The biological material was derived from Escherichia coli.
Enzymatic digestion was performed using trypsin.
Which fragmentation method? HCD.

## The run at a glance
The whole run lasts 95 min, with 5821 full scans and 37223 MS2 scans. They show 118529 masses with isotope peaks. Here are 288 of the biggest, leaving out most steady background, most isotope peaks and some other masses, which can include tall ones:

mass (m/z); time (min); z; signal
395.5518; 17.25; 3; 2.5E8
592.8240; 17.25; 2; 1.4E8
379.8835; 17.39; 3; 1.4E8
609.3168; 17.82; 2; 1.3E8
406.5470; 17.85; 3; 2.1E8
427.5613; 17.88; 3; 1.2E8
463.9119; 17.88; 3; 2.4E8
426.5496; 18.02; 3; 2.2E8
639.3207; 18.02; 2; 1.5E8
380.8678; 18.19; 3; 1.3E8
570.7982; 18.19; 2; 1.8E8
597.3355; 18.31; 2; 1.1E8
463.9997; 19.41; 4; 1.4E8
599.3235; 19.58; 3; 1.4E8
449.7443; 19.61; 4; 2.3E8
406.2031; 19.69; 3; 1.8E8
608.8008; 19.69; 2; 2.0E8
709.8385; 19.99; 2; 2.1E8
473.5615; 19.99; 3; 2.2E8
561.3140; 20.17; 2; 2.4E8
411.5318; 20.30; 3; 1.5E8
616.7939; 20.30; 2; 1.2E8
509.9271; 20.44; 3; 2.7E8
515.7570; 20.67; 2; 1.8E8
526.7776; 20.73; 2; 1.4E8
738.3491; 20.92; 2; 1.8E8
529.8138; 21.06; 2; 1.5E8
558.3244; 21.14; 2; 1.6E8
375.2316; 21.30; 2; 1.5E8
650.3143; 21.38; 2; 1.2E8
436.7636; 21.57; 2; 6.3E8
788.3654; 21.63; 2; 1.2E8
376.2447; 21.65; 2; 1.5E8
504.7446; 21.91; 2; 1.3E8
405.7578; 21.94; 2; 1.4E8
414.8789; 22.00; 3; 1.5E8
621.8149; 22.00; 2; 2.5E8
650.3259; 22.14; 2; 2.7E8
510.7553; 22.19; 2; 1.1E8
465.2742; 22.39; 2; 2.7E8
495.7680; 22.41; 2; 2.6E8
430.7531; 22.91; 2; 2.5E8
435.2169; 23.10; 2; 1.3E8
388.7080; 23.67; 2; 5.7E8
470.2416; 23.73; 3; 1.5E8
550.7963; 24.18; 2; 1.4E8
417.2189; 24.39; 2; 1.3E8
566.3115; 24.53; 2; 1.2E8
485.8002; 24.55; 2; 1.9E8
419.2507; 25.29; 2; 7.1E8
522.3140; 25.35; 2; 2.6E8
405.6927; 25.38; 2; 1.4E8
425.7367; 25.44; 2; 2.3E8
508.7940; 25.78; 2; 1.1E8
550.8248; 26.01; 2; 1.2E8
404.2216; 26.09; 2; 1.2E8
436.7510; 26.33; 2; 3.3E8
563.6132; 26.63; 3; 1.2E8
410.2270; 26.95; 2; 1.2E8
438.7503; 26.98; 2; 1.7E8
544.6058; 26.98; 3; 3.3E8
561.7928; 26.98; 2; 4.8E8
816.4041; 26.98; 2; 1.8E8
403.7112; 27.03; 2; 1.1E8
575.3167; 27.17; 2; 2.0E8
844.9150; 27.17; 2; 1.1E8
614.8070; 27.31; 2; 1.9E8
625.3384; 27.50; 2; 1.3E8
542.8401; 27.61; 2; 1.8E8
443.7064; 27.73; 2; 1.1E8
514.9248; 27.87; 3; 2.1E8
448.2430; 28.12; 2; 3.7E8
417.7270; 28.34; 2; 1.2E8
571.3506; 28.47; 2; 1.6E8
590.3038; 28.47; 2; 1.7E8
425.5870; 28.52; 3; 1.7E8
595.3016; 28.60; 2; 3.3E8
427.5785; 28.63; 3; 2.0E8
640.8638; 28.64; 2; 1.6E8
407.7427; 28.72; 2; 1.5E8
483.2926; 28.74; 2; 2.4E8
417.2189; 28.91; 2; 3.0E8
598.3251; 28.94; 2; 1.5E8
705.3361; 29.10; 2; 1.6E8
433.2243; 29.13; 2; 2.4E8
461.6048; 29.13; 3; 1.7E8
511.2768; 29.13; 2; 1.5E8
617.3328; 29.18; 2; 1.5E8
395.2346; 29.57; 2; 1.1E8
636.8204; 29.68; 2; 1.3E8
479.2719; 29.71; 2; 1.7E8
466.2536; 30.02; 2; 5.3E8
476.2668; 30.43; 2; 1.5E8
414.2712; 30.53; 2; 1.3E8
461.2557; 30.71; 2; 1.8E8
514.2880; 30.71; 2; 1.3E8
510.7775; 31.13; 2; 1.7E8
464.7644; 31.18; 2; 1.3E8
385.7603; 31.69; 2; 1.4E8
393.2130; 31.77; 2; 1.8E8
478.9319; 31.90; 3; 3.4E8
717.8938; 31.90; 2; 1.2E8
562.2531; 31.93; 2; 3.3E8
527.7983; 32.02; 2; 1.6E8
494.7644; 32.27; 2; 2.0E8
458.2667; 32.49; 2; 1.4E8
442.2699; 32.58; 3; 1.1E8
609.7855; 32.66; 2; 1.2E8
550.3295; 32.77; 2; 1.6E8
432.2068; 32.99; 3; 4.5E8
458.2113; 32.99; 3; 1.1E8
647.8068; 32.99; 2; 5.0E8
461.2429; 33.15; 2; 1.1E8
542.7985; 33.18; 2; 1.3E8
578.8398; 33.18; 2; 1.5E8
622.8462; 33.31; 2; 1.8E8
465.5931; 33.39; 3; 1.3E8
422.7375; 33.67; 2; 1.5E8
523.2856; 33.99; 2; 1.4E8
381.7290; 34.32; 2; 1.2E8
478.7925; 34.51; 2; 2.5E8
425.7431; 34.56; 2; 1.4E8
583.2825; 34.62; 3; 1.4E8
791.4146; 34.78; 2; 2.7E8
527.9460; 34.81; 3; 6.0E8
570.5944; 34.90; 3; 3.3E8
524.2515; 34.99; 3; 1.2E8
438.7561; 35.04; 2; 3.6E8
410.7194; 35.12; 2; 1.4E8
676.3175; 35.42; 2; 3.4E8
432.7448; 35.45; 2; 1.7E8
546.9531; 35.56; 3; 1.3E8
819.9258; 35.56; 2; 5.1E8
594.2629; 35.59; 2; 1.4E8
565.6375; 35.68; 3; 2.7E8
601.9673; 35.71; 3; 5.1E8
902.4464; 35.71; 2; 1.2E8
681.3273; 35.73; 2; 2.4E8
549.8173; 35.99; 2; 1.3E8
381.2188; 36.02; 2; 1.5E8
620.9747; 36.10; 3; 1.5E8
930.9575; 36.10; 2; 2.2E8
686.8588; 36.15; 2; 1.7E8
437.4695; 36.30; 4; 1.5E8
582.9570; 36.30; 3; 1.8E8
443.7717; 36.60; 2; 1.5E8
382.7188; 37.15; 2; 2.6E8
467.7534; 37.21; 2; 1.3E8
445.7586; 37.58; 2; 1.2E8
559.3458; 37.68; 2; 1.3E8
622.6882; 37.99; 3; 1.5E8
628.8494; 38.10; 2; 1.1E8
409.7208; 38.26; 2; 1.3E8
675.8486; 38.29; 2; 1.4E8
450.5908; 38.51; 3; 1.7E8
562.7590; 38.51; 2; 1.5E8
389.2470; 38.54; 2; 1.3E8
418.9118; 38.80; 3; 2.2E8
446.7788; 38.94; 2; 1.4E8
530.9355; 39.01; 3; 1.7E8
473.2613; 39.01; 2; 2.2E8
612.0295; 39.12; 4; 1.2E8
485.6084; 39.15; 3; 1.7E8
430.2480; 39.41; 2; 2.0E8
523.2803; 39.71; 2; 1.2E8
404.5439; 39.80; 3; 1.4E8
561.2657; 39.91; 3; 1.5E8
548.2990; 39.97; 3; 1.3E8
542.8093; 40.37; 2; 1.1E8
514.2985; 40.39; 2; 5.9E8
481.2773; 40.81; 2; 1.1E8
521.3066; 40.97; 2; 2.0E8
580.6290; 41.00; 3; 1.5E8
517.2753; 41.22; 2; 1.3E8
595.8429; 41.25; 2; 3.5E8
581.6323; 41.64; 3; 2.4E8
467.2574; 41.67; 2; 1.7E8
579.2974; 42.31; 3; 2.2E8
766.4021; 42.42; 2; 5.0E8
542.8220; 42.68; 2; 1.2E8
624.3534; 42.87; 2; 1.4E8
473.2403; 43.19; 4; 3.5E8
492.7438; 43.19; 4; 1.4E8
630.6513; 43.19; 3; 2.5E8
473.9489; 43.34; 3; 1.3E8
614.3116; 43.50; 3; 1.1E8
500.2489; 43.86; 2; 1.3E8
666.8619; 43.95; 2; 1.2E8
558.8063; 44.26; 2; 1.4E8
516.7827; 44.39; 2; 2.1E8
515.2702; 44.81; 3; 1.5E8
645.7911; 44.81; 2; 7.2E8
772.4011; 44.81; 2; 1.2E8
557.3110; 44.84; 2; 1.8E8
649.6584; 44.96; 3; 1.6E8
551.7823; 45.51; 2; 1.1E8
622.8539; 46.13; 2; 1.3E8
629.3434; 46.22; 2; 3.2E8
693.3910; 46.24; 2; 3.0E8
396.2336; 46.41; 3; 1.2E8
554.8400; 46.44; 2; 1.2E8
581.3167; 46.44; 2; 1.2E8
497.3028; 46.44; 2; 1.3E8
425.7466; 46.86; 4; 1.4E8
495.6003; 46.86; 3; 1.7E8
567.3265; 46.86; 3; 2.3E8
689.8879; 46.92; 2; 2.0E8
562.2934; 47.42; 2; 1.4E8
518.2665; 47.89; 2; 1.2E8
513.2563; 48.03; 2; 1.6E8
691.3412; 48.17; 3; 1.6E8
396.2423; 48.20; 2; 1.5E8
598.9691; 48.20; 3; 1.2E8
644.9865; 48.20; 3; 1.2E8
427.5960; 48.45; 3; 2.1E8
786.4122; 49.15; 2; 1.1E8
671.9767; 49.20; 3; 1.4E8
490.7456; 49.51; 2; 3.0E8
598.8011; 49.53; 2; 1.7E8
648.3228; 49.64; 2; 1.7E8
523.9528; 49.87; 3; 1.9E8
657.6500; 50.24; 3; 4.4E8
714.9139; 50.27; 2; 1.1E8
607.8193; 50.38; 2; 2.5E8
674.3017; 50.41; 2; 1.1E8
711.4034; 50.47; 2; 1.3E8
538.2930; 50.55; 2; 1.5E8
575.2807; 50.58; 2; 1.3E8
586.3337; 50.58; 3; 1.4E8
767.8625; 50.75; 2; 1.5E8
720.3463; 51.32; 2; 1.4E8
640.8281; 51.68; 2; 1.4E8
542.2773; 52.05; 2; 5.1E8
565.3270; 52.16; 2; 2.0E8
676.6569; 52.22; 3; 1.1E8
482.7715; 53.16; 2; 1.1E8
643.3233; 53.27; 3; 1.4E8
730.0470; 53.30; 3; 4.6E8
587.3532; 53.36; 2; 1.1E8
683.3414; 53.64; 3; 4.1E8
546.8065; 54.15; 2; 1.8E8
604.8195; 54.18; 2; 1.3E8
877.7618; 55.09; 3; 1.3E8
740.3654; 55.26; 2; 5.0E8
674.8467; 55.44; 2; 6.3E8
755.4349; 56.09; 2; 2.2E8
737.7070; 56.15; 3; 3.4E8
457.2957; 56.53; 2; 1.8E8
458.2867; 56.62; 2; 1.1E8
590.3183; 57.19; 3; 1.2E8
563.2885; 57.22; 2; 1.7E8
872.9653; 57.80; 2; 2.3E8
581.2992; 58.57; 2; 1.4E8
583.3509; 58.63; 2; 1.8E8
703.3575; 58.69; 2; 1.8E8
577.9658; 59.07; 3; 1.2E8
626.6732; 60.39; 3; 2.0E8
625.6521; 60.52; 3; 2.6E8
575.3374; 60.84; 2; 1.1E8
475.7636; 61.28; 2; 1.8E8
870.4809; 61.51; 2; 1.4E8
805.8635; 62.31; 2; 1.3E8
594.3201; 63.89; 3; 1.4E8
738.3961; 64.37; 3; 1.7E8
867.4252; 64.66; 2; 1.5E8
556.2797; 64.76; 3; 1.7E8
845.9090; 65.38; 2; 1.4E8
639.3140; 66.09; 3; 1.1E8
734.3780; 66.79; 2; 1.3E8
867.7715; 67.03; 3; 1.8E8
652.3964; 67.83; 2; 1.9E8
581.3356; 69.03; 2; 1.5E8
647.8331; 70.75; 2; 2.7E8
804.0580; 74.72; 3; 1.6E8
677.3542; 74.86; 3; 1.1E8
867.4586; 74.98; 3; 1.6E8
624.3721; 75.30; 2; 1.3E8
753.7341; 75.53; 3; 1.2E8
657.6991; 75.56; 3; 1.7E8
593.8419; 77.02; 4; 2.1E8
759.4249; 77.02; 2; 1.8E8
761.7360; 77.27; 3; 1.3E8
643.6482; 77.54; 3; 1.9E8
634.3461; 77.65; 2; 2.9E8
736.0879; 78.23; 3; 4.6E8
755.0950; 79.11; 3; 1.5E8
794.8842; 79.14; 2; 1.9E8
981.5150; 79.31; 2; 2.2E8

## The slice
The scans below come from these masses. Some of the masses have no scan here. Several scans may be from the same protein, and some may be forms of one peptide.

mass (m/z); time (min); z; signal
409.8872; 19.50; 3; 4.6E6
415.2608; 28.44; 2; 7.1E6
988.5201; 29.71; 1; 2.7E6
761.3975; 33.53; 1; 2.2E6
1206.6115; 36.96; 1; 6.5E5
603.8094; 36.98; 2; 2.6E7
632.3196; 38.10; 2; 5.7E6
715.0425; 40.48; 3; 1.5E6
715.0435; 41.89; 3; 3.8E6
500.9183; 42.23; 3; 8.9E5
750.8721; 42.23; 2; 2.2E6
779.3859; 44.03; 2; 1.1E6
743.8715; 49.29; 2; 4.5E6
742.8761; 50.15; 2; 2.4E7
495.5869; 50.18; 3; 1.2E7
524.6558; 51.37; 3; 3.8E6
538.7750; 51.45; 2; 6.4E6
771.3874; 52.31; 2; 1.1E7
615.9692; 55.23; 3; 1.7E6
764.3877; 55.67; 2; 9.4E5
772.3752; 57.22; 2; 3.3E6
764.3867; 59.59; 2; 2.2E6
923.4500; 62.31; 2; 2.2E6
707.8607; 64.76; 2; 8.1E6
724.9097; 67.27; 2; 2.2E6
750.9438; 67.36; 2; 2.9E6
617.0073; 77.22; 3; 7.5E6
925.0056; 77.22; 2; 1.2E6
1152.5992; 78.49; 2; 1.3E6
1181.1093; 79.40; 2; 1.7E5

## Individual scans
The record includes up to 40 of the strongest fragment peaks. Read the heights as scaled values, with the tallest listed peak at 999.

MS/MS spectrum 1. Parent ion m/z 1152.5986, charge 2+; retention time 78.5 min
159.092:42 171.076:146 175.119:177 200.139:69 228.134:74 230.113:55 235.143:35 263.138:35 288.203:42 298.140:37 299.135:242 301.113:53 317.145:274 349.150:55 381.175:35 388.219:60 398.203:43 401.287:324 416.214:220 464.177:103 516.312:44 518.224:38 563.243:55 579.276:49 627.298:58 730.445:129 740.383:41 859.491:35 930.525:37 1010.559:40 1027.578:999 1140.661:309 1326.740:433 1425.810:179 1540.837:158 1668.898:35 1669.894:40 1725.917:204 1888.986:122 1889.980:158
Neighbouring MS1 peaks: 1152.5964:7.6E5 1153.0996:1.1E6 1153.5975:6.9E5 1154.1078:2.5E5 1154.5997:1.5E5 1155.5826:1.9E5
First choice: STQVYGQDVWLPAETLDLIR, firm
Source protein: Isocitrate dehydrogenase [NADP] (icd, P08200)
What each peak is:
m/z 1027.578: y9
m/z 1326.740: y11
m/z 401.287: y3
m/z 1140.661: y10
m/z 317.145: b3
m/z 299.135: b3-18
m/z 416.214: b4
m/z 1725.917: y15
m/z 1425.810: y12
m/z 175.119: y1
m/z 1889.980: y16 isotope
m/z 1540.837: y13
m/z 171.076: b2-18
m/z 730.445: y6
m/z 1888.986: y16
m/z 464.177: int YGQD
m/z 228.134: int QV
m/z 200.139: int QV-28
m/z 388.219: a4
m/z 627.298: int PAETLD
m/z 230.113: int TQ
m/z 349.150: int YGQ
m/z 301.113: int GQD
m/z 579.276: b5
m/z 516.312: y4
m/z 398.203: b4-18
m/z 288.203: y2
m/z 159.092: imm. W
m/z 1010.559: y9-17
m/z 1669.894: y14 isotope
m/z 298.140: int PAE
m/z 930.525: y8
m/z 263.138: int VY
m/z 235.143: int VY-28
m/z 859.491: y7
m/z 1668.898: y14

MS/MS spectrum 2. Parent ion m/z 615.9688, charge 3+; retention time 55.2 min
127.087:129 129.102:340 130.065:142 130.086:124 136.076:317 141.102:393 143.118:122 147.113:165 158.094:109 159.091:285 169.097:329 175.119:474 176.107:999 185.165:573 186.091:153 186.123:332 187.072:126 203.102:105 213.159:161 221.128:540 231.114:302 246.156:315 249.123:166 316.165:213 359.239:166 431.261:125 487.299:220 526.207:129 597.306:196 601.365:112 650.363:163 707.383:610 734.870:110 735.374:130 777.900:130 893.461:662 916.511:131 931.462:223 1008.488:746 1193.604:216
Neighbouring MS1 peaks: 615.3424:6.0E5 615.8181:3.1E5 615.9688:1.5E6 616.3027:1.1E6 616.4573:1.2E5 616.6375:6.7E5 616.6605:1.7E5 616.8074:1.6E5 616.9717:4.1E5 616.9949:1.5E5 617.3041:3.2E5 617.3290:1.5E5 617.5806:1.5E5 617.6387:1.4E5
First choice: FTEGAFK[+57.0215]DWGYQLAR, good
Source protein: Isocitrate dehydrogenase [NADP] (icd, P08200)
What each peak is:
m/z 1008.488: y8
m/z 893.461: y7
m/z 707.383: y6
m/z 221.128: a2
m/z 175.119: y1
m/z 136.076: imm. Y
m/z 246.156: y2
m/z 231.114: b2-18
m/z 159.091: imm. W
m/z 487.299: y4
m/z 1193.604: y9
m/z 597.306: y9^2
m/z 359.239: y3
m/z 249.123: b2
m/z 650.363: y5
m/z 735.374: y12^2 isotope
m/z 187.072: int EG
m/z 734.870: y12^2
m/z 158.094: y1-17

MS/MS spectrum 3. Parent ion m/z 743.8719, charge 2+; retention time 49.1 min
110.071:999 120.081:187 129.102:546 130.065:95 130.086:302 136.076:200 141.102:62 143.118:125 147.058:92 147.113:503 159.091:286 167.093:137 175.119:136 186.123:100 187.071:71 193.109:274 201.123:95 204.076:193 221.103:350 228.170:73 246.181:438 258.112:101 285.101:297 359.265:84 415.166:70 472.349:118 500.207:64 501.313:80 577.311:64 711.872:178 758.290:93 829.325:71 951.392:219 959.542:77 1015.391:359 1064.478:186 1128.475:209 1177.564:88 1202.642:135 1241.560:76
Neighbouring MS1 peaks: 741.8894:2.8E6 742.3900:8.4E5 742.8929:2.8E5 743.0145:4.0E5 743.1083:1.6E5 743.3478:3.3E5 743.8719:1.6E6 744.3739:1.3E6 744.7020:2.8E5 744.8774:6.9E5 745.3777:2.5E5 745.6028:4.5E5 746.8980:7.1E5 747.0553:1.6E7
First choice: HM[+15.9949]GWTEAADLIVK, firm
Source protein: Isocitrate dehydrogenase [NADP] (icd, P08200)
What each peak is:
m/z 110.071: imm. H
m/z 129.102: y1-18
m/z 147.113: y1
m/z 246.181: y2
m/z 1015.391: b9
m/z 221.103: b2-64
m/z 130.086: y1-17
m/z 285.101: b2
m/z 159.091: imm. W
m/z 951.392: b9-64
m/z 1128.475: b10
m/z 1064.478: b10-64
m/z 711.872: p-64^2
m/z 1202.642: y11
m/z 472.349: y4
m/z 758.290: b6
m/z 1177.564: b11-64
m/z 359.265: y3
m/z 959.542: y9
m/z 1241.560: b11
m/z 228.170: y2-18
m/z 829.325: b7
m/z 187.071: int AD
m/z 415.166: b7^2

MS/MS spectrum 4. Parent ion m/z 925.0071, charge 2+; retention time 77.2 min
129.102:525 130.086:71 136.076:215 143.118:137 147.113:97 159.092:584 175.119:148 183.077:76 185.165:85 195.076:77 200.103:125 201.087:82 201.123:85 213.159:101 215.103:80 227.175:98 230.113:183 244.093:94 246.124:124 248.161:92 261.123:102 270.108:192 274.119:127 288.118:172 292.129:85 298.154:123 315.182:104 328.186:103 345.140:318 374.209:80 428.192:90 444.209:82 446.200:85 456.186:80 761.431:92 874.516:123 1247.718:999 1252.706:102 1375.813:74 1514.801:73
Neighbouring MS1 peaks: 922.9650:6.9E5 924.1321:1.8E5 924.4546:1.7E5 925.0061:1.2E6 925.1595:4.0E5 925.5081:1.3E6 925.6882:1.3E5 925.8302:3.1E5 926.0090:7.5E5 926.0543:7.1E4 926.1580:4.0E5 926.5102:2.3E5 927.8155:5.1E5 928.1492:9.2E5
First choice: EASWKPYIIAAMILSR, good
Source protein: Putative carbamoyltransferase YgeW (ygeW, Q8X6C0)
What each peak is:
m/z 1247.718: y11
m/z 159.092: imm. W
m/z 136.076: imm. Y
m/z 270.108: b3-18
m/z 288.118: b3
m/z 175.119: y1
m/z 274.119: int SW
m/z 246.124: int SW-28
m/z 874.516: y8
m/z 315.182: int WK
m/z 261.123: int PY
m/z 227.175: int II
m/z 761.431: y7
m/z 201.123: int LS
m/z 201.087: b2
m/z 374.209: int PYI
m/z 456.186: b4-18
m/z 183.077: b2-18
m/z 1375.813: y12

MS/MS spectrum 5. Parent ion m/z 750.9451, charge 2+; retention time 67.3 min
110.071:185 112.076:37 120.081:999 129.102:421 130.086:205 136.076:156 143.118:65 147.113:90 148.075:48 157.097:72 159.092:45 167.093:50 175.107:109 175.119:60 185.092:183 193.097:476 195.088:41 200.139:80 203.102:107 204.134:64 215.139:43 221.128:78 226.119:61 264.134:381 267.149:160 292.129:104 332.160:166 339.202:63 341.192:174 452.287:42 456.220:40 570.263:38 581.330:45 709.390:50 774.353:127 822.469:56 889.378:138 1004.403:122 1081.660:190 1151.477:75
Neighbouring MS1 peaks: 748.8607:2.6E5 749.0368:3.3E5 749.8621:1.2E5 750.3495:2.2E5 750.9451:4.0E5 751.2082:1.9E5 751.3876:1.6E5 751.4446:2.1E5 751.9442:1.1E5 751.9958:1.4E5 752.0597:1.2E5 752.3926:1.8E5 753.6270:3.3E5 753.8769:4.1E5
First choice: [+57.0215]-YAKPGALLEQLLK, speculative
Source protein: Putative carbamoyltransferase YgeW (ygeW, Q8X6C0), if the peptide is right
What each peak is:
m/z 193.097: a1
m/z 129.102: y1-18
m/z 264.134: a2
m/z 130.086: y1-17
m/z 1081.660: y10
m/z 136.076: imm. Y
m/z 292.129: b2
m/z 147.113: y1
m/z 339.202: int PGAL
m/z 226.119: int PGA
m/z 581.330: int PGALLE
m/z 452.287: int PGALL

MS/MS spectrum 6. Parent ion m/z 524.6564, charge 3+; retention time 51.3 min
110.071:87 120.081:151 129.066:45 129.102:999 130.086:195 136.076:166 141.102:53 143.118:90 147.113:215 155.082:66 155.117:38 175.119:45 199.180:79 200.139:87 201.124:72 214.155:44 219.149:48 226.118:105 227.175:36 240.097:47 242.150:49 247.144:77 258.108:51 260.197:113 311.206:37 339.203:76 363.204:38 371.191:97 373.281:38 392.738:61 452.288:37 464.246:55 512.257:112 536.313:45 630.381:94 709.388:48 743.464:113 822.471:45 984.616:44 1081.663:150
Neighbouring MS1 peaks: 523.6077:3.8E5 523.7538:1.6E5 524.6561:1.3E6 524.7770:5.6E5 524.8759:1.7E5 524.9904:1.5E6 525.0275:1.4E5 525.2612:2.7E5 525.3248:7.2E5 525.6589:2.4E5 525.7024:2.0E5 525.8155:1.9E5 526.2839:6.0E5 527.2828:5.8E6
First choice: KYAKPGALLEQLLK, firm
Source protein: Putative carbamoyltransferase YgeW (ygeW, Q8X6C0)
What each peak is:
m/z 129.102: y1-18
m/z 147.113: y1
m/z 130.086: y1-17
m/z 136.076: imm. Y
m/z 1081.663: y10
m/z 743.464: y6
m/z 260.197: y2
m/z 226.118: int PGA
m/z 371.191: int LEQ
m/z 630.381: y5
m/z 339.203: int PGAL
m/z 242.150: int GAL
m/z 536.313: b10^2
m/z 984.616: y9
m/z 363.204: b3
m/z 373.281: y3
m/z 452.288: int PGALL

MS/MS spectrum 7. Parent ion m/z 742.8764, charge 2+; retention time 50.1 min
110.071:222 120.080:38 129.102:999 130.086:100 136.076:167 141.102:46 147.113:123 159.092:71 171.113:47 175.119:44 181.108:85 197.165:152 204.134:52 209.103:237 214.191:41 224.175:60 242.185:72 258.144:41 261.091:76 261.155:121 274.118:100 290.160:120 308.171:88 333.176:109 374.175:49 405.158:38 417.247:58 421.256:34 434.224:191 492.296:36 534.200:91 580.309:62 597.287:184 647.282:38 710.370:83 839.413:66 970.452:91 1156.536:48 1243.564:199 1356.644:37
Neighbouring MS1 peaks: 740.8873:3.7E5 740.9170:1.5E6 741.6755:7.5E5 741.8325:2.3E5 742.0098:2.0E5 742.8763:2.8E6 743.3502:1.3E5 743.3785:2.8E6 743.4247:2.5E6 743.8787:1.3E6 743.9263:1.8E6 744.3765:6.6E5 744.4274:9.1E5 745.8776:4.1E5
First choice: KISWMEIYTGEK, firm
Source protein: Isocitrate dehydrogenase [NADP] (icd, P08200)
What each peak is:
m/z 129.102: y1-18
m/z 1243.564: y10
m/z 434.224: y4
m/z 597.287: y5
m/z 136.076: imm. Y
m/z 147.113: y1
m/z 333.176: y3
m/z 130.086: y1-17
m/z 534.200: int SWME
m/z 970.452: y8
m/z 710.370: y6
m/z 242.185: b2
m/z 159.092: imm. W
m/z 839.413: y7
m/z 224.175: b2-18
m/z 374.175: int MEI
m/z 1156.536: y9
m/z 214.191: a2
m/z 258.144: y2-18
m/z 405.158: int SWM
m/z 1356.644: y11

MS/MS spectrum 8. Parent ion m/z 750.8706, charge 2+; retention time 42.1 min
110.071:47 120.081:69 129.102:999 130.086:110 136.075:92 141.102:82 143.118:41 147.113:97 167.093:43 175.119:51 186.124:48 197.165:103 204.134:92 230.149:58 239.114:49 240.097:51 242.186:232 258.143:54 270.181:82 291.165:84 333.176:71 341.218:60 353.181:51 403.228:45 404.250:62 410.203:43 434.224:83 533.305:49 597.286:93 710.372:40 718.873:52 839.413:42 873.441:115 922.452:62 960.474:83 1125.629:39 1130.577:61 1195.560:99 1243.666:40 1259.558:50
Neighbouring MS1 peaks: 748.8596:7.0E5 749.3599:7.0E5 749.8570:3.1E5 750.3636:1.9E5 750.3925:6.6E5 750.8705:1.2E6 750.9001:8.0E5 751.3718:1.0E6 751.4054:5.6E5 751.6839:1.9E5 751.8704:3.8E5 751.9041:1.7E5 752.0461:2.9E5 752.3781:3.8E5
Relative to scan 7, the neutral mass is about 15.99 Da heavier. Shared peaks include that scan's b2, y1, y3, y4, y5, y6 and y7. Shifted by that mass: that scan's y10 to 1259.558.
First choice: KISWM[+15.9949]EIYTGEK, firm
Source protein: Isocitrate dehydrogenase [NADP] (icd, P08200)
What each peak is:
m/z 129.102: y1-18
m/z 242.186: b2
m/z 130.086: y1-17
m/z 1195.560: y10-64
m/z 147.113: y1
m/z 597.286: y5
m/z 136.075: imm. Y
m/z 434.224: y4
m/z 333.176: y3
m/z 922.452: y8-64
m/z 258.143: y2-18
m/z 718.873: p-64^2
m/z 1259.558: y10
m/z 839.413: y7
m/z 710.372: y6
Likely also present: QQLGLSPQDSLGTR [z=2] - y1 175.119, y5 533.305, y8 873.441, y9 960.474, y11 1130.577, y12 1243.666

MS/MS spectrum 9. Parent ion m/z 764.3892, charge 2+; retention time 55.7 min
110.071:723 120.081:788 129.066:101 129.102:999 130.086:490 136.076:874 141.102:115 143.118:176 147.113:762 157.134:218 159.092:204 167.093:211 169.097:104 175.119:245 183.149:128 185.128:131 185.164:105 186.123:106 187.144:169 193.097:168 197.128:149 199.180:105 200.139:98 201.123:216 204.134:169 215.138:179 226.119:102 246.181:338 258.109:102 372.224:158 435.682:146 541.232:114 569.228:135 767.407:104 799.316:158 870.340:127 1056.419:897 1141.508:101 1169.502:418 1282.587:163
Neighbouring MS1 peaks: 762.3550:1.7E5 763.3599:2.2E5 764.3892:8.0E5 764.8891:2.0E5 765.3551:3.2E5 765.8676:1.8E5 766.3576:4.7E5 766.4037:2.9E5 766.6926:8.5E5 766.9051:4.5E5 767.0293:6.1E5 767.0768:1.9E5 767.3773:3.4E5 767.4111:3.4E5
First choice: [+57.0215]-HMGWTEAADLIVK, speculative; alternatively H[+57.0215]MGWTEAADLIVK, speculative
Localization is not certain.
Source protein: Isocitrate dehydrogenase [NADP] (icd, P08200), if the peptide is right
What each peak is under the best match:
m/z 129.102: y1-18
m/z 1056.419: b9
m/z 147.113: y1
m/z 110.071: imm. H
m/z 130.086: y1-17
m/z 1169.502: b10
m/z 246.181: y2
m/z 167.093: a1
m/z 159.092: imm. W
m/z 1282.587: b11
m/z 799.316: b6
m/z 435.682: b7^2
m/z 569.228: b4
m/z 541.232: a4
m/z 258.109: int AAD
m/z 1141.508: a10

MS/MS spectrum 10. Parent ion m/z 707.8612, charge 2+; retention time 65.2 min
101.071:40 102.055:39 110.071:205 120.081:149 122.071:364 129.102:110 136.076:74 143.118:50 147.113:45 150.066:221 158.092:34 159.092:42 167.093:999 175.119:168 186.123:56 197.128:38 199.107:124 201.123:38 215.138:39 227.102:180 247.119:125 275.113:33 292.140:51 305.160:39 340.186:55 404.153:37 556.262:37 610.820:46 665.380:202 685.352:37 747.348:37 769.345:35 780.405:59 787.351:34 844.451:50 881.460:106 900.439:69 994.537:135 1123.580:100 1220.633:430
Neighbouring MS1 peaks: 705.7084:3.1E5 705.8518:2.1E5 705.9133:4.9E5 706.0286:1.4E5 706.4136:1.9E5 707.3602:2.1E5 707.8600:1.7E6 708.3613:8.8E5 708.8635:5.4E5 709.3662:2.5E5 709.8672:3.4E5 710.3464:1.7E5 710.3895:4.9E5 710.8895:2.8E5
First choice: [+57.0215]-HPELTDMVIFR, fair; alternatively H[+57.0215]PELTDMVIFR, speculative
Localization is not certain.
Source protein: Isocitrate dehydrogenase [NADP] (icd, P08200)
What each peak is under the best match:
m/z 167.093: a1
m/z 1220.633: y10
m/z 110.071: imm. H
m/z 665.380: y5
m/z 227.102: int PE
m/z 175.119: y1
m/z 120.081: imm. F
m/z 994.537: y8
m/z 199.107: int PE-28
m/z 881.460: y7
m/z 1123.580: y9
m/z 780.405: y6
m/z 340.186: int PEL
m/z 292.140: b2
m/z 610.820: y10^2
m/z 102.055: imm. E
m/z 305.160: y2-17
m/z 215.138: int LT
m/z 197.128: int LT-18
m/z 556.262: int PELTD
m/z 158.092: y1-17

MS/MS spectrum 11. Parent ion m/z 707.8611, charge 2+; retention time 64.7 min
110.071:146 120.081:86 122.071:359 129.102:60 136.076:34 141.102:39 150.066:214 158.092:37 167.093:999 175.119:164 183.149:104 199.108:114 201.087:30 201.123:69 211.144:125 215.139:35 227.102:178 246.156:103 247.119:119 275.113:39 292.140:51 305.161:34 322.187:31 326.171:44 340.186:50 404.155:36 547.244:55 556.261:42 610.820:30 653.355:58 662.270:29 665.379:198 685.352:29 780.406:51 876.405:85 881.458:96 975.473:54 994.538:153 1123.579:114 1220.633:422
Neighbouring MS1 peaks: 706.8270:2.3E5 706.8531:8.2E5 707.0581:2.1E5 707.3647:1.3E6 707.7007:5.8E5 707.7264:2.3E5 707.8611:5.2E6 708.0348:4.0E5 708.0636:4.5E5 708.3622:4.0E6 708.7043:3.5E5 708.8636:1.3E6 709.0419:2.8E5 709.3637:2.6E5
First choice: [+57.0215]-HPELTDMVIFR, fair; alternatively H[+57.0215]PELTDMVIFR, speculative
Localization is not certain.
Source protein: Isocitrate dehydrogenase [NADP] (icd, P08200)
What each peak is under the best match:
m/z 167.093: a1
m/z 1220.633: y10
m/z 665.379: y5
m/z 227.102: int PE
m/z 175.119: y1
m/z 994.538: y8
m/z 110.071: imm. H
m/z 1123.579: y9
m/z 199.108: int PE-28
m/z 881.458: y7
m/z 120.081: imm. F
m/z 780.406: y6
m/z 292.140: b2
m/z 340.186: int PEL
m/z 556.261: int PELTD
m/z 158.092: y1-17
m/z 215.139: int LT
m/z 305.161: y2-17
m/z 322.187: y2
m/z 610.820: y10^2

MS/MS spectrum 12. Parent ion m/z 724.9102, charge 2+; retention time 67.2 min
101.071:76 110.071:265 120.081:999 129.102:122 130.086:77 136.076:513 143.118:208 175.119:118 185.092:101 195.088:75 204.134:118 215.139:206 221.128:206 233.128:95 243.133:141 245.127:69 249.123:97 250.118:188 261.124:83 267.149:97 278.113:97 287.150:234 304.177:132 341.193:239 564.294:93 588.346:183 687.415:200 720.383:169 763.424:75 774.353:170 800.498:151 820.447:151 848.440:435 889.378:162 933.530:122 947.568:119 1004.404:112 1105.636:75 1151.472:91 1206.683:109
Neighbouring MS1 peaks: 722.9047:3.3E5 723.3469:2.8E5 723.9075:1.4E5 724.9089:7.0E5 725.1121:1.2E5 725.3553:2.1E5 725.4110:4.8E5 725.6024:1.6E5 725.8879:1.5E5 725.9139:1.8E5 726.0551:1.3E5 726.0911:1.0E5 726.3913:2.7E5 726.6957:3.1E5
First choice: IETGTFLVAAAISR, firm
Source protein: UDP-N-acetylglucosamine 1-carboxyvinyltransferase (murA, Q8X9J9)
What each peak is:
m/z 120.081: imm. F
m/z 215.139: a2
m/z 687.415: y7
m/z 588.346: y6
m/z 800.498: y8
m/z 243.133: b2
m/z 947.568: y9
m/z 175.119: y1
m/z 1206.683: y12
m/z 1105.636: y11
m/z 245.127: y2-17

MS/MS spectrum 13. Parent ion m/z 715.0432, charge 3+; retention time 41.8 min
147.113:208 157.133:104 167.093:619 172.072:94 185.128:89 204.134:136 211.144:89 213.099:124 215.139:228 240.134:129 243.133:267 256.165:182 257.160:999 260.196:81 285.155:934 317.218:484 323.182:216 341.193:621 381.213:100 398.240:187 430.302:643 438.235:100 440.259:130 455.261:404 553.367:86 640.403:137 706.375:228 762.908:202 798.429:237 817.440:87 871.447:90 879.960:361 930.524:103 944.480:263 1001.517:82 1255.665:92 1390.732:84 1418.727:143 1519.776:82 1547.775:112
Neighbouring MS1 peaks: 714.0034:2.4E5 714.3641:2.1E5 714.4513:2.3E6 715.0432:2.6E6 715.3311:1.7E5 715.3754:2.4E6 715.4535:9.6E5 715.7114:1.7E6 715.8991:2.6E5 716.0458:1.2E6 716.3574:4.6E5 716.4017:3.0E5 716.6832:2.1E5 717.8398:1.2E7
First choice: AAIEYAIANDRDSVTLVH[+57.0215]K, speculative
Source protein: Isocitrate dehydrogenase [NADP] (icd, P08200), if the peptide is right
What each peak is:
m/z 341.193: y2
m/z 879.960: y15^2
m/z 944.480: y16^2
m/z 798.429: y14^2
m/z 323.182: y2-18
m/z 147.113: y1
m/z 762.908: y13^2
m/z 256.165: b3
m/z 440.259: y3
m/z 871.447: y15-17^2

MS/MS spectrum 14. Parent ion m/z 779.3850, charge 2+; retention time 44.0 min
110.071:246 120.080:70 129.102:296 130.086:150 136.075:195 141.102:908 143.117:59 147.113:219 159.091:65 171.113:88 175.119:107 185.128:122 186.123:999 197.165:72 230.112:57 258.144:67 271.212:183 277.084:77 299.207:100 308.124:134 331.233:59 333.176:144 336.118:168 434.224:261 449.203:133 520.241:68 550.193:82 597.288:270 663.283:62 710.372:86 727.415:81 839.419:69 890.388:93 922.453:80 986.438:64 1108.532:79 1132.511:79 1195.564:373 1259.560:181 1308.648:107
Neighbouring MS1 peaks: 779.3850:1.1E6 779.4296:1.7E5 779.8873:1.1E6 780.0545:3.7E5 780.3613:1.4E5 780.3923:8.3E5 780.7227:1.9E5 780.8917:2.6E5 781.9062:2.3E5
Relative to scan 8, this peptide measures about 57.03 Da heavier. Recurring here: that scan's y1, y3, y4, y5, y6, y7 and y10. Moved by the same mass: scan 8's b2 to 299.207.
First choice: [+57.0215]-KISWM[+15.9949]EIYTGEK, fair; alternatively K[+57.0215]ISWM[+15.9949]EIYTGEK, speculative
Localization is not certain.
Source protein: Isocitrate dehydrogenase [NADP] (icd, P08200)
What each peak is under the best match:
m/z 186.123: b1
m/z 1195.564: y10-64
m/z 129.102: y1-18
m/z 597.288: y5
m/z 434.224: y4
m/z 147.113: y1
m/z 136.075: imm. Y
m/z 271.212: a2
m/z 1259.560: y10
m/z 130.086: y1-17
m/z 333.176: y3
m/z 1308.648: y11-64
m/z 299.207: b2
m/z 710.372: y6
m/z 550.193: int SWM[+15.9949]E
m/z 922.453: y8-64
m/z 1108.532: y9-64
m/z 277.084: int M[+15.9949]E
m/z 839.419: y7
m/z 258.144: y2-18
m/z 159.091: imm. W

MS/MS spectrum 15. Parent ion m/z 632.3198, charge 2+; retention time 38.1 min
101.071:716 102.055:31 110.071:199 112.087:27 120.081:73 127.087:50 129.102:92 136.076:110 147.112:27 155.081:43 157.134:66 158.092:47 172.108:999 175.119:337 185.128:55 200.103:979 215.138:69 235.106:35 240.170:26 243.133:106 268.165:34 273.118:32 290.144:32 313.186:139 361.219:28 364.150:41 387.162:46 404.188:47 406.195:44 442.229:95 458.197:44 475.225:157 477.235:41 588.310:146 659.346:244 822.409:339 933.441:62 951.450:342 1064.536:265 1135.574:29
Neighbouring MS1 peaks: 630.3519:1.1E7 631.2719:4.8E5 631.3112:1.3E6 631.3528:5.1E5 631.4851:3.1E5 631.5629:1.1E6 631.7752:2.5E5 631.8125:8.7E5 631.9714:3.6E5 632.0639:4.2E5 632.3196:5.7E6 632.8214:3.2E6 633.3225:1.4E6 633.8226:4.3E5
First choice: [+57.0215]-AAIEYAIANDR, good
Source protein: Isocitrate dehydrogenase [NADP] (icd, P08200)
What each peak is:
m/z 172.108: a2
m/z 200.103: b2
m/z 101.071: a1
m/z 951.450: y8
m/z 822.409: y7
m/z 175.119: y1
m/z 1064.536: y9
m/z 659.346: y6
m/z 475.225: y4
m/z 588.310: y5
m/z 313.186: b3
m/z 136.076: imm. Y
m/z 243.133: int IE
m/z 442.229: b4
m/z 215.138: int IE-28
m/z 157.134: int AI-28
m/z 933.441: y8-18
m/z 185.128: int AI
m/z 404.188: y3
m/z 158.092: y1-17
m/z 387.162: y3-17
m/z 458.197: y4-17
m/z 406.195: int IEY
m/z 364.150: int EYA
m/z 477.235: int AIEY
m/z 235.106: int YA
m/z 290.144: y2
m/z 273.118: y2-17
m/z 102.055: imm. E
m/z 1135.574: y10
m/z 112.087: imm. R-17

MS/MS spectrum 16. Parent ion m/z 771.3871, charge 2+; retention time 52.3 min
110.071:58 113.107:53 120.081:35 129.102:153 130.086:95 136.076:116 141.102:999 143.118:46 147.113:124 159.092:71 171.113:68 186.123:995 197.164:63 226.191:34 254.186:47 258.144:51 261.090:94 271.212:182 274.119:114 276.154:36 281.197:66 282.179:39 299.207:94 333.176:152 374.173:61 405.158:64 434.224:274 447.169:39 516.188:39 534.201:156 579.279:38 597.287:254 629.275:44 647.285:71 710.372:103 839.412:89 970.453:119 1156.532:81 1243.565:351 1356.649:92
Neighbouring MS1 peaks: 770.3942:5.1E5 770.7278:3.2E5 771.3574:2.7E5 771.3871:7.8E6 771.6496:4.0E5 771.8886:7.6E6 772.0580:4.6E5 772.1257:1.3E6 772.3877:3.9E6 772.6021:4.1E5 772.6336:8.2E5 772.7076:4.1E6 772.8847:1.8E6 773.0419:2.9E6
Relative to scan 7, the neutral mass is about 57.02 Da heavier. Recurring here: scan 7's y4, y5, y6, y7, y8, y9, y10 and y11. Shifted by that mass: scan 7's b2 to 299.207.
First choice: [+57.0215]-KISWMEIYTGEK, good
Source protein: Isocitrate dehydrogenase [NADP] (icd, P08200)
What each peak is:
m/z 186.123: b1
m/z 1243.565: y10
m/z 434.224: y4
m/z 597.287: y5
m/z 271.212: a2
m/z 534.201: int SWME
m/z 129.102: y1-18
m/z 333.176: y3
m/z 147.113: y1
m/z 970.453: y8
m/z 136.076: imm. Y
m/z 274.119: int SW
m/z 710.372: y6
m/z 130.086: y1-17
m/z 299.207: b2
m/z 261.090: int ME
m/z 1356.649: y11
m/z 839.412: y7
m/z 1156.532: y9
m/z 159.092: imm. W
m/z 281.197: b2-18
m/z 405.158: int SWM
m/z 374.173: int MEI
m/z 258.144: y2-18
m/z 447.169: int WME
m/z 282.179: b2-17
m/z 579.279: y5-18
m/z 276.154: y2

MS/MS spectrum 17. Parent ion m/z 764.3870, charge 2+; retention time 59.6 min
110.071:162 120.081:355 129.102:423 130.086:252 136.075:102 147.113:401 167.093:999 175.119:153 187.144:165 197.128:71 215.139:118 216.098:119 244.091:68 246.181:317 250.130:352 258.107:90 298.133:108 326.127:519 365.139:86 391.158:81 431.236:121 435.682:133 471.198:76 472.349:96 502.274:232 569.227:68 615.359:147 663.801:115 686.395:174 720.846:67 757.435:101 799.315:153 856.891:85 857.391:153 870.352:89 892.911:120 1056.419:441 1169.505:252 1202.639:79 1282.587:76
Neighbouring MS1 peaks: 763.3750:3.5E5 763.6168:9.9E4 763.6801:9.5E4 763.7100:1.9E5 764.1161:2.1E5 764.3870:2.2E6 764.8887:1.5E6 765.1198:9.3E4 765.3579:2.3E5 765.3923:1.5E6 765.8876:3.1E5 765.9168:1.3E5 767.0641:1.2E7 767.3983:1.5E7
First choice: H[+57.0215]MGWTEAADLIVK, tentative; alternatively [+57.0215]-HMGWTEAADLIVK, speculative; alternatively HM[+57.0215]GWTEAADLIVK, speculative
Localization is not certain.
Source protein: Isocitrate dehydrogenase [NADP] (icd, P08200), if the peptide is right
What each peak is under the best match:
m/z 167.093: a1
m/z 326.127: b2
m/z 1056.419: b9
m/z 129.102: y1-18
m/z 147.113: y1
m/z 246.181: y2
m/z 130.086: y1-17
m/z 1169.505: b10
m/z 110.071: imm. H
m/z 799.315: b6
m/z 435.682: b7^2
m/z 298.133: a2
m/z 472.349: y4
m/z 258.107: int AAD
m/z 870.352: b7
m/z 365.139: b3-18
m/z 391.158: b6-18^2
m/z 1202.639: y11
m/z 1282.587: b11
m/z 471.198: b8^2
m/z 569.227: b4

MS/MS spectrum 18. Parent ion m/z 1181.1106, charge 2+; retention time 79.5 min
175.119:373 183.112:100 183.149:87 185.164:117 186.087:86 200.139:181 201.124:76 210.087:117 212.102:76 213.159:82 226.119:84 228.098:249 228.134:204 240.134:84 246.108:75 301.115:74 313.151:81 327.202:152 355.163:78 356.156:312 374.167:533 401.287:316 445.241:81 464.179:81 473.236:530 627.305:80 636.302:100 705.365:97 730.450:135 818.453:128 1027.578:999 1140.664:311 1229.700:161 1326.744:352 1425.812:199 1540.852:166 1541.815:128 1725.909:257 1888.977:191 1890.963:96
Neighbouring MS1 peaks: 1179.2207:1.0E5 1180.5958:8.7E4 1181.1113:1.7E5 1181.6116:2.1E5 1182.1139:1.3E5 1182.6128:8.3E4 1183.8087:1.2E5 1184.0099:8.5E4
Against scan 1, this peptide measures about 57.02 Da heavier. Shared peaks include that scan's y3, y6, y9, y10, y11, y12, y15 and y16. Shifted by that mass: that scan's b3 to 374.167, b4 to 473.236, b5 to 636.302.
First choice: [+57.0215]-STQVYGQDVWLPAETLDLIR, fair
Source protein: Isocitrate dehydrogenase [NADP] (icd, P08200), if the peptide is right
What each peak is:
m/z 1027.578: y9
m/z 374.167: b3
m/z 473.236: b4
m/z 175.119: y1
m/z 1326.744: y11
m/z 401.287: y3
m/z 356.156: b3-18
m/z 1140.664: y10
m/z 1725.909: y15
m/z 228.098: b2-18
m/z 228.134: int QV
m/z 1425.812: y12
m/z 1888.977: y16
m/z 200.139: int QV-28
m/z 730.450: y6
m/z 636.302: b5
m/z 186.087: int GQ
m/z 445.241: a4
m/z 464.179: int YGQD
m/z 246.108: b2
m/z 301.115: int GQD

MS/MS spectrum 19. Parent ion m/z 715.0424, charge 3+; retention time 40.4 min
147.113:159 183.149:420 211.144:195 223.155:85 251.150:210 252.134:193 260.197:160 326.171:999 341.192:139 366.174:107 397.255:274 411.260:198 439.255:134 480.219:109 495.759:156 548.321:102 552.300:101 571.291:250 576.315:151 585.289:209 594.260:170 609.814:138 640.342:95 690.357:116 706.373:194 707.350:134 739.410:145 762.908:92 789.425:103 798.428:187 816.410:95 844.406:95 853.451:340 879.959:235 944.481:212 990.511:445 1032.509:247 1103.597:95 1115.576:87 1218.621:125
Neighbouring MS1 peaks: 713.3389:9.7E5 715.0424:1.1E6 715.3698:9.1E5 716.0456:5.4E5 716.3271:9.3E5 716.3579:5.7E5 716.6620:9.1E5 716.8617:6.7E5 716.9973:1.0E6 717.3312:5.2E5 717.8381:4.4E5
First choice: AAIEYAIANDRDSVTLVH[+57.0215]K, tentative
Source protein: Isocitrate dehydrogenase [NADP] (icd, P08200), if the peptide is right
What each peak is:
m/z 879.959: y15^2
m/z 944.481: y16^2
m/z 706.373: y12^2
m/z 798.428: y14^2
m/z 147.113: y1
m/z 341.192: y2
m/z 789.425: y14-18^2
m/z 762.908: y13^2

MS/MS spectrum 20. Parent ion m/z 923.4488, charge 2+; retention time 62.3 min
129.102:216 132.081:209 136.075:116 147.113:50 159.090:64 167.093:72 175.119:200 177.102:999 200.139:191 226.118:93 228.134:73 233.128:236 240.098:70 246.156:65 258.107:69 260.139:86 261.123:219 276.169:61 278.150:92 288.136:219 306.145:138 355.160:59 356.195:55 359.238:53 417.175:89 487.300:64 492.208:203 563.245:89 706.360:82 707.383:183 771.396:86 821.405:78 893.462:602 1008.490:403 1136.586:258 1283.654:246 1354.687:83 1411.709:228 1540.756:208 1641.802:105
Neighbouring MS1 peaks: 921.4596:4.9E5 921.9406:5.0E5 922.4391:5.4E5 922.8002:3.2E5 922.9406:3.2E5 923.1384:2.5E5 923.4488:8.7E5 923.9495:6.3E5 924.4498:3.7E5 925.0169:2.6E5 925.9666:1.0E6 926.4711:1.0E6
The same neutral mass as scan 2, in a different charge state, but 7 min later. A modification may sit on another residue here, which would move the fragments between the two sites. The peaks in common include that scan's y1, y2, y3, y4, y6, y7 and y8.
First choice: [+57.0215]-FTEGAFKDWGYQLAR, good
Source protein: Isocitrate dehydrogenase [NADP] (icd, P08200)
What each peak is:
m/z 177.102: a1
m/z 893.462: y7
m/z 1008.490: y8
m/z 1136.586: y9
m/z 1283.654: y10
m/z 1411.709: y12
m/z 288.136: b2-18
m/z 1540.756: y13
m/z 492.208: b4
m/z 175.119: y1
m/z 707.383: y6
m/z 306.145: b2
m/z 136.075: imm. Y
m/z 1641.802: y14
m/z 278.150: a2
m/z 563.245: b5
m/z 417.175: b3-18
m/z 1354.687: y11
m/z 706.360: y12^2
m/z 821.405: y14^2
m/z 240.098: int EGA-18
m/z 258.107: int EGA
m/z 246.156: y2
m/z 159.090: imm. W
m/z 487.300: y4
m/z 276.169: int FK
m/z 359.238: y3

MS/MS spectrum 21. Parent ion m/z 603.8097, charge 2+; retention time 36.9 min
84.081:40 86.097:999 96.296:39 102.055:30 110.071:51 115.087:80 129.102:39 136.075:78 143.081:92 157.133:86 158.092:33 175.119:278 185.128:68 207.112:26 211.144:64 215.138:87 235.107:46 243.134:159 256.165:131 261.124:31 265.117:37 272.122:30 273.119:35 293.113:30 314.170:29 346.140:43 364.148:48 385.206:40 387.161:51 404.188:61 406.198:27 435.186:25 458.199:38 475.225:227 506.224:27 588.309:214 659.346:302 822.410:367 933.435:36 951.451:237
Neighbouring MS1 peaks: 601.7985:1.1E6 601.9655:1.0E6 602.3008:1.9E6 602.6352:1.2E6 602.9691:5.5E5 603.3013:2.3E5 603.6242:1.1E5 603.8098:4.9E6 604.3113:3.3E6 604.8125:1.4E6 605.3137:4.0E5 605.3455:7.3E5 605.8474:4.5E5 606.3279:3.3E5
Relative to scan 15, this peptide measures about 57.02 Da lighter. Shared peaks include that scan's y1, y3, y4, y5, y6, y7 and y8. Shifted by that mass: that scan's b2 to 143.081, b3 to 256.165, b4 to 385.206.
First choice: AAIEYAIANDR, firm
Source protein: Isocitrate dehydrogenase [NADP] (icd, P08200)
What each peak is:
m/z 86.097: imm. L/I
m/z 822.410: y7
m/z 659.346: y6
m/z 175.119: y1
m/z 951.451: y8
m/z 475.225: y4
m/z 588.309: y5
m/z 243.134: int IE
m/z 256.165: b3
m/z 143.081: b2
m/z 215.138: int IE-28
m/z 157.133: int AI-28
m/z 115.087: a2
m/z 136.075: imm. Y
m/z 185.128: int AI
m/z 404.188: y3
m/z 387.161: y3-17
m/z 364.148: int EYA
m/z 235.107: int YA
m/z 346.140: int EYA-18
m/z 385.206: b4
m/z 458.199: y4-17
m/z 265.117: int EY-28
m/z 933.435: y8-18
m/z 273.119: y2-17
m/z 158.092: y1-17
m/z 293.113: int EY
m/z 102.055: imm. E
m/z 314.170: int AIE
m/z 406.198: int IEY
m/z 207.112: int YA-28

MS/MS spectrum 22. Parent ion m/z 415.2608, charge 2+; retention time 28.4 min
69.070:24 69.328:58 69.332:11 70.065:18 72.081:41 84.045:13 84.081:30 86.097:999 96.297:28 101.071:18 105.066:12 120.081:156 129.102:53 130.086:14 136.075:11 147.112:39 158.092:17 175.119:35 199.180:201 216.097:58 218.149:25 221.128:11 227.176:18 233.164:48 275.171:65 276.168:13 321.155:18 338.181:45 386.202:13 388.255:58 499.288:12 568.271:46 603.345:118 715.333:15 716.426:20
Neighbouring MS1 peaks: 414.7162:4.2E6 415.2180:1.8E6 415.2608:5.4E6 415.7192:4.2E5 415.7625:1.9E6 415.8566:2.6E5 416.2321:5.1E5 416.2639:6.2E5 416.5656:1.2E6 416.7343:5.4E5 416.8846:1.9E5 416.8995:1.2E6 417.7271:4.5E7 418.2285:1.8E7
First choice: LLSQLGAK, firm
Source protein: UDP-N-acetylglucosamine 1-carboxyvinyltransferase (murA, Q8X9J9)
What each peak is:
m/z 86.097: imm. L/I
m/z 199.180: a2
m/z 603.345: y6
m/z 275.171: y3
m/z 388.255: y4
m/z 216.097: int SQ
m/z 129.102: y1-18
m/z 147.112: y1
m/z 84.081: imm. K-17
m/z 218.149: y2
m/z 716.426: y7
m/z 101.071: imm. Q
m/z 227.176: b2
m/z 130.086: y1-17
m/z 386.202: int SQLG
m/z 84.045: imm. Q-17
m/z 499.288: y5-17

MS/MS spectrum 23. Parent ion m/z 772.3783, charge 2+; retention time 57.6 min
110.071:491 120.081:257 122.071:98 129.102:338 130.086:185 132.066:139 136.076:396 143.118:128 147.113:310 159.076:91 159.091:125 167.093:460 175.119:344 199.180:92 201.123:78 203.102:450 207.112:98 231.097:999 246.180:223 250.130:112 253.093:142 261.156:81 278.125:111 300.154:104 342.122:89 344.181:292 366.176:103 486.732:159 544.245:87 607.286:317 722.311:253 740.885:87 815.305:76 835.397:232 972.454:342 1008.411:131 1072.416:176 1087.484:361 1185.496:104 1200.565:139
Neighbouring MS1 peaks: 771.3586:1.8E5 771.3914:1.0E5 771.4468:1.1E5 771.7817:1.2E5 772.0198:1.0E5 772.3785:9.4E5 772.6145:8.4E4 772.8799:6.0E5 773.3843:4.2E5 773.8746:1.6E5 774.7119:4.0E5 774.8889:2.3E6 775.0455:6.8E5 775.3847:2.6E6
First choice: [+57.0215]-HM[+15.9949]GWTEAADLIVK, speculative; alternatively H[+57.0215]M[+15.9949]GWTEAADLIVK, speculative
Localization is not certain.
Source protein: Isocitrate dehydrogenase [NADP] (icd, P08200), if the peptide is right
What each peak is under the best match:
m/z 110.071: imm. H
m/z 167.093: a1
m/z 129.102: y1-18
m/z 147.113: y1
m/z 246.180: y2
m/z 130.086: y1-17
m/z 1072.416: b9
m/z 1008.411: b9-64
m/z 159.091: imm. W
m/z 278.125: b2-64
m/z 300.154: int ADL
m/z 1185.496: b10
m/z 342.122: b2
m/z 815.305: b6

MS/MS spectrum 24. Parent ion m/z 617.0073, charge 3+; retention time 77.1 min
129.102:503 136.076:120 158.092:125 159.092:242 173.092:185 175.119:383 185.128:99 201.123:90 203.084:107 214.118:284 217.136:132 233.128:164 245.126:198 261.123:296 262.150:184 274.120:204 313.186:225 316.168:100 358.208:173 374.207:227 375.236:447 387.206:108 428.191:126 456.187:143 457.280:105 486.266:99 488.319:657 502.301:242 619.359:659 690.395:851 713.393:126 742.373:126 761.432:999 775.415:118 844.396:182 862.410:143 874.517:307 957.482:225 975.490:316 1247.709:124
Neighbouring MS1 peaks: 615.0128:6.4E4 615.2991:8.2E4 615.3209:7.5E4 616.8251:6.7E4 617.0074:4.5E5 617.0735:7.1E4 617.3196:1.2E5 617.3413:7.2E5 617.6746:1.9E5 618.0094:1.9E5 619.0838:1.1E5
The same neutral mass as scan 4, at another charge and at about the same time. Recurring here: scan 4's y1, y7, y8 and y11.
First choice: EASWKPYIIAAMILSR, firm
Source protein: Putative carbamoyltransferase YgeW (ygeW, Q8X6C0)
What each peak is:
m/z 761.432: y7
m/z 690.395: y6
m/z 619.359: y5
m/z 488.319: y4
m/z 375.236: y3
m/z 175.119: y1
m/z 975.490: b8
m/z 874.517: y8
m/z 261.123: int PY
m/z 159.092: imm. W
m/z 502.301: int KPYI
m/z 374.207: int PYI
m/z 957.482: b8-18
m/z 274.120: int SW
m/z 245.126: y2-17
m/z 173.092: a2
m/z 262.150: y2
m/z 844.396: b7-18
m/z 358.208: y3-17
m/z 233.128: int PY-28
m/z 862.410: b7
m/z 456.187: b4-18
m/z 158.092: y1-17
m/z 1247.709: y11
m/z 136.076: imm. Y
m/z 387.206: int IAAM
m/z 203.084: int AM
m/z 316.168: int AMI
m/z 185.128: int IA
m/z 201.123: int LS

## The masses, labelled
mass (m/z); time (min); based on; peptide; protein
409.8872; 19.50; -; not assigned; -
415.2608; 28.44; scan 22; LLSQLGAK; murA
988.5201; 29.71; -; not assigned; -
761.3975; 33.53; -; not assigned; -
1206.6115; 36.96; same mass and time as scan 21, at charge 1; AAIEYAIANDR; icd
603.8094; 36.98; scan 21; AAIEYAIANDR; icd
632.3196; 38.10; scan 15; [+57.0215]-AAIEYAIANDR; icd
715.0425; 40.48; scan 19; AAIEYAIANDRDSVTLVH[+57.0215]K (only a guess); icd, if the peptide is right
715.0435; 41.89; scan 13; AAIEYAIANDRDSVTLVH[+57.0215]K (only a guess); icd, if the peptide is right
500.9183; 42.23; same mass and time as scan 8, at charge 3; KISWM[+15.9949]EIYTGEK; icd
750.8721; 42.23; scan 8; KISWM[+15.9949]EIYTGEK; icd
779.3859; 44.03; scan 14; [+57.0215]-KISWM[+15.9949]EIYTGEK (site uncertain); icd
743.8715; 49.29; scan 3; HM[+15.9949]GWTEAADLIVK; icd
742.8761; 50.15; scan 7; KISWMEIYTGEK; icd
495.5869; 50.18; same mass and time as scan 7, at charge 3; KISWMEIYTGEK; icd
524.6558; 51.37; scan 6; KYAKPGALLEQLLK; ygeW
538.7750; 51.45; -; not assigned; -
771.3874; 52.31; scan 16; [+57.0215]-KISWMEIYTGEK; icd
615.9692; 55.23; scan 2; FTEGAFK[+57.0215]DWGYQLAR; icd
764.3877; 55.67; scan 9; [+57.0215]-HMGWTEAADLIVK (only a guess); icd, if the peptide is right
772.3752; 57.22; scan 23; [+57.0215]-HM[+15.9949]GWTEAADLIVK (only a guess); icd, if the peptide is right
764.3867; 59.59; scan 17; H[+57.0215]MGWTEAADLIVK (only a guess); icd, if the peptide is right
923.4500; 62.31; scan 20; [+57.0215]-FTEGAFKDWGYQLAR; icd
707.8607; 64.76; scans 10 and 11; [+57.0215]-HPELTDMVIFR (site uncertain); icd
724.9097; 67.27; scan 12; IETGTFLVAAAISR; murA
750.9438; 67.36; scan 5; [+57.0215]-YAKPGALLEQLLK (only a guess); ygeW, if the peptide is right
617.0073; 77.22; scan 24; EASWKPYIIAAMILSR; ygeW
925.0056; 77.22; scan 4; EASWKPYIIAAMILSR; ygeW
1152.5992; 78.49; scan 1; STQVYGQDVWLPAETLDLIR; icd
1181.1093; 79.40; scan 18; [+57.0215]-STQVYGQDVWLPAETLDLIR (uncertain); icd, if the peptide is right

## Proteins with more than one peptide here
- Scans 1, 2, 3, 7, 8, 10, 11, 14, 15, 16, 20 and 21: 6 peptides of Isocitrate dehydrogenase [NADP] (icd, P08200). These scans cover residues 62-93, 143-153, 212-222, 236-250 and 366-378 of its 416 residues. Scans 9, 13, 17, 18, 19 and 23 may belong here too.
- Scans 4, 6 and 24: 2 peptides of Putative carbamoyltransferase YgeW (ygeW, Q8X6C0). These scans cover residues 360-389 of its 396 residues. Scan 5 may belong here too.
- Scans 12 and 22: 2 peptides of UDP-N-acetylglucosamine 1-carboxyvinyltransferase (murA, Q8X9J9). These scans cover residues 56-63 and 233-246 of its 419 residues.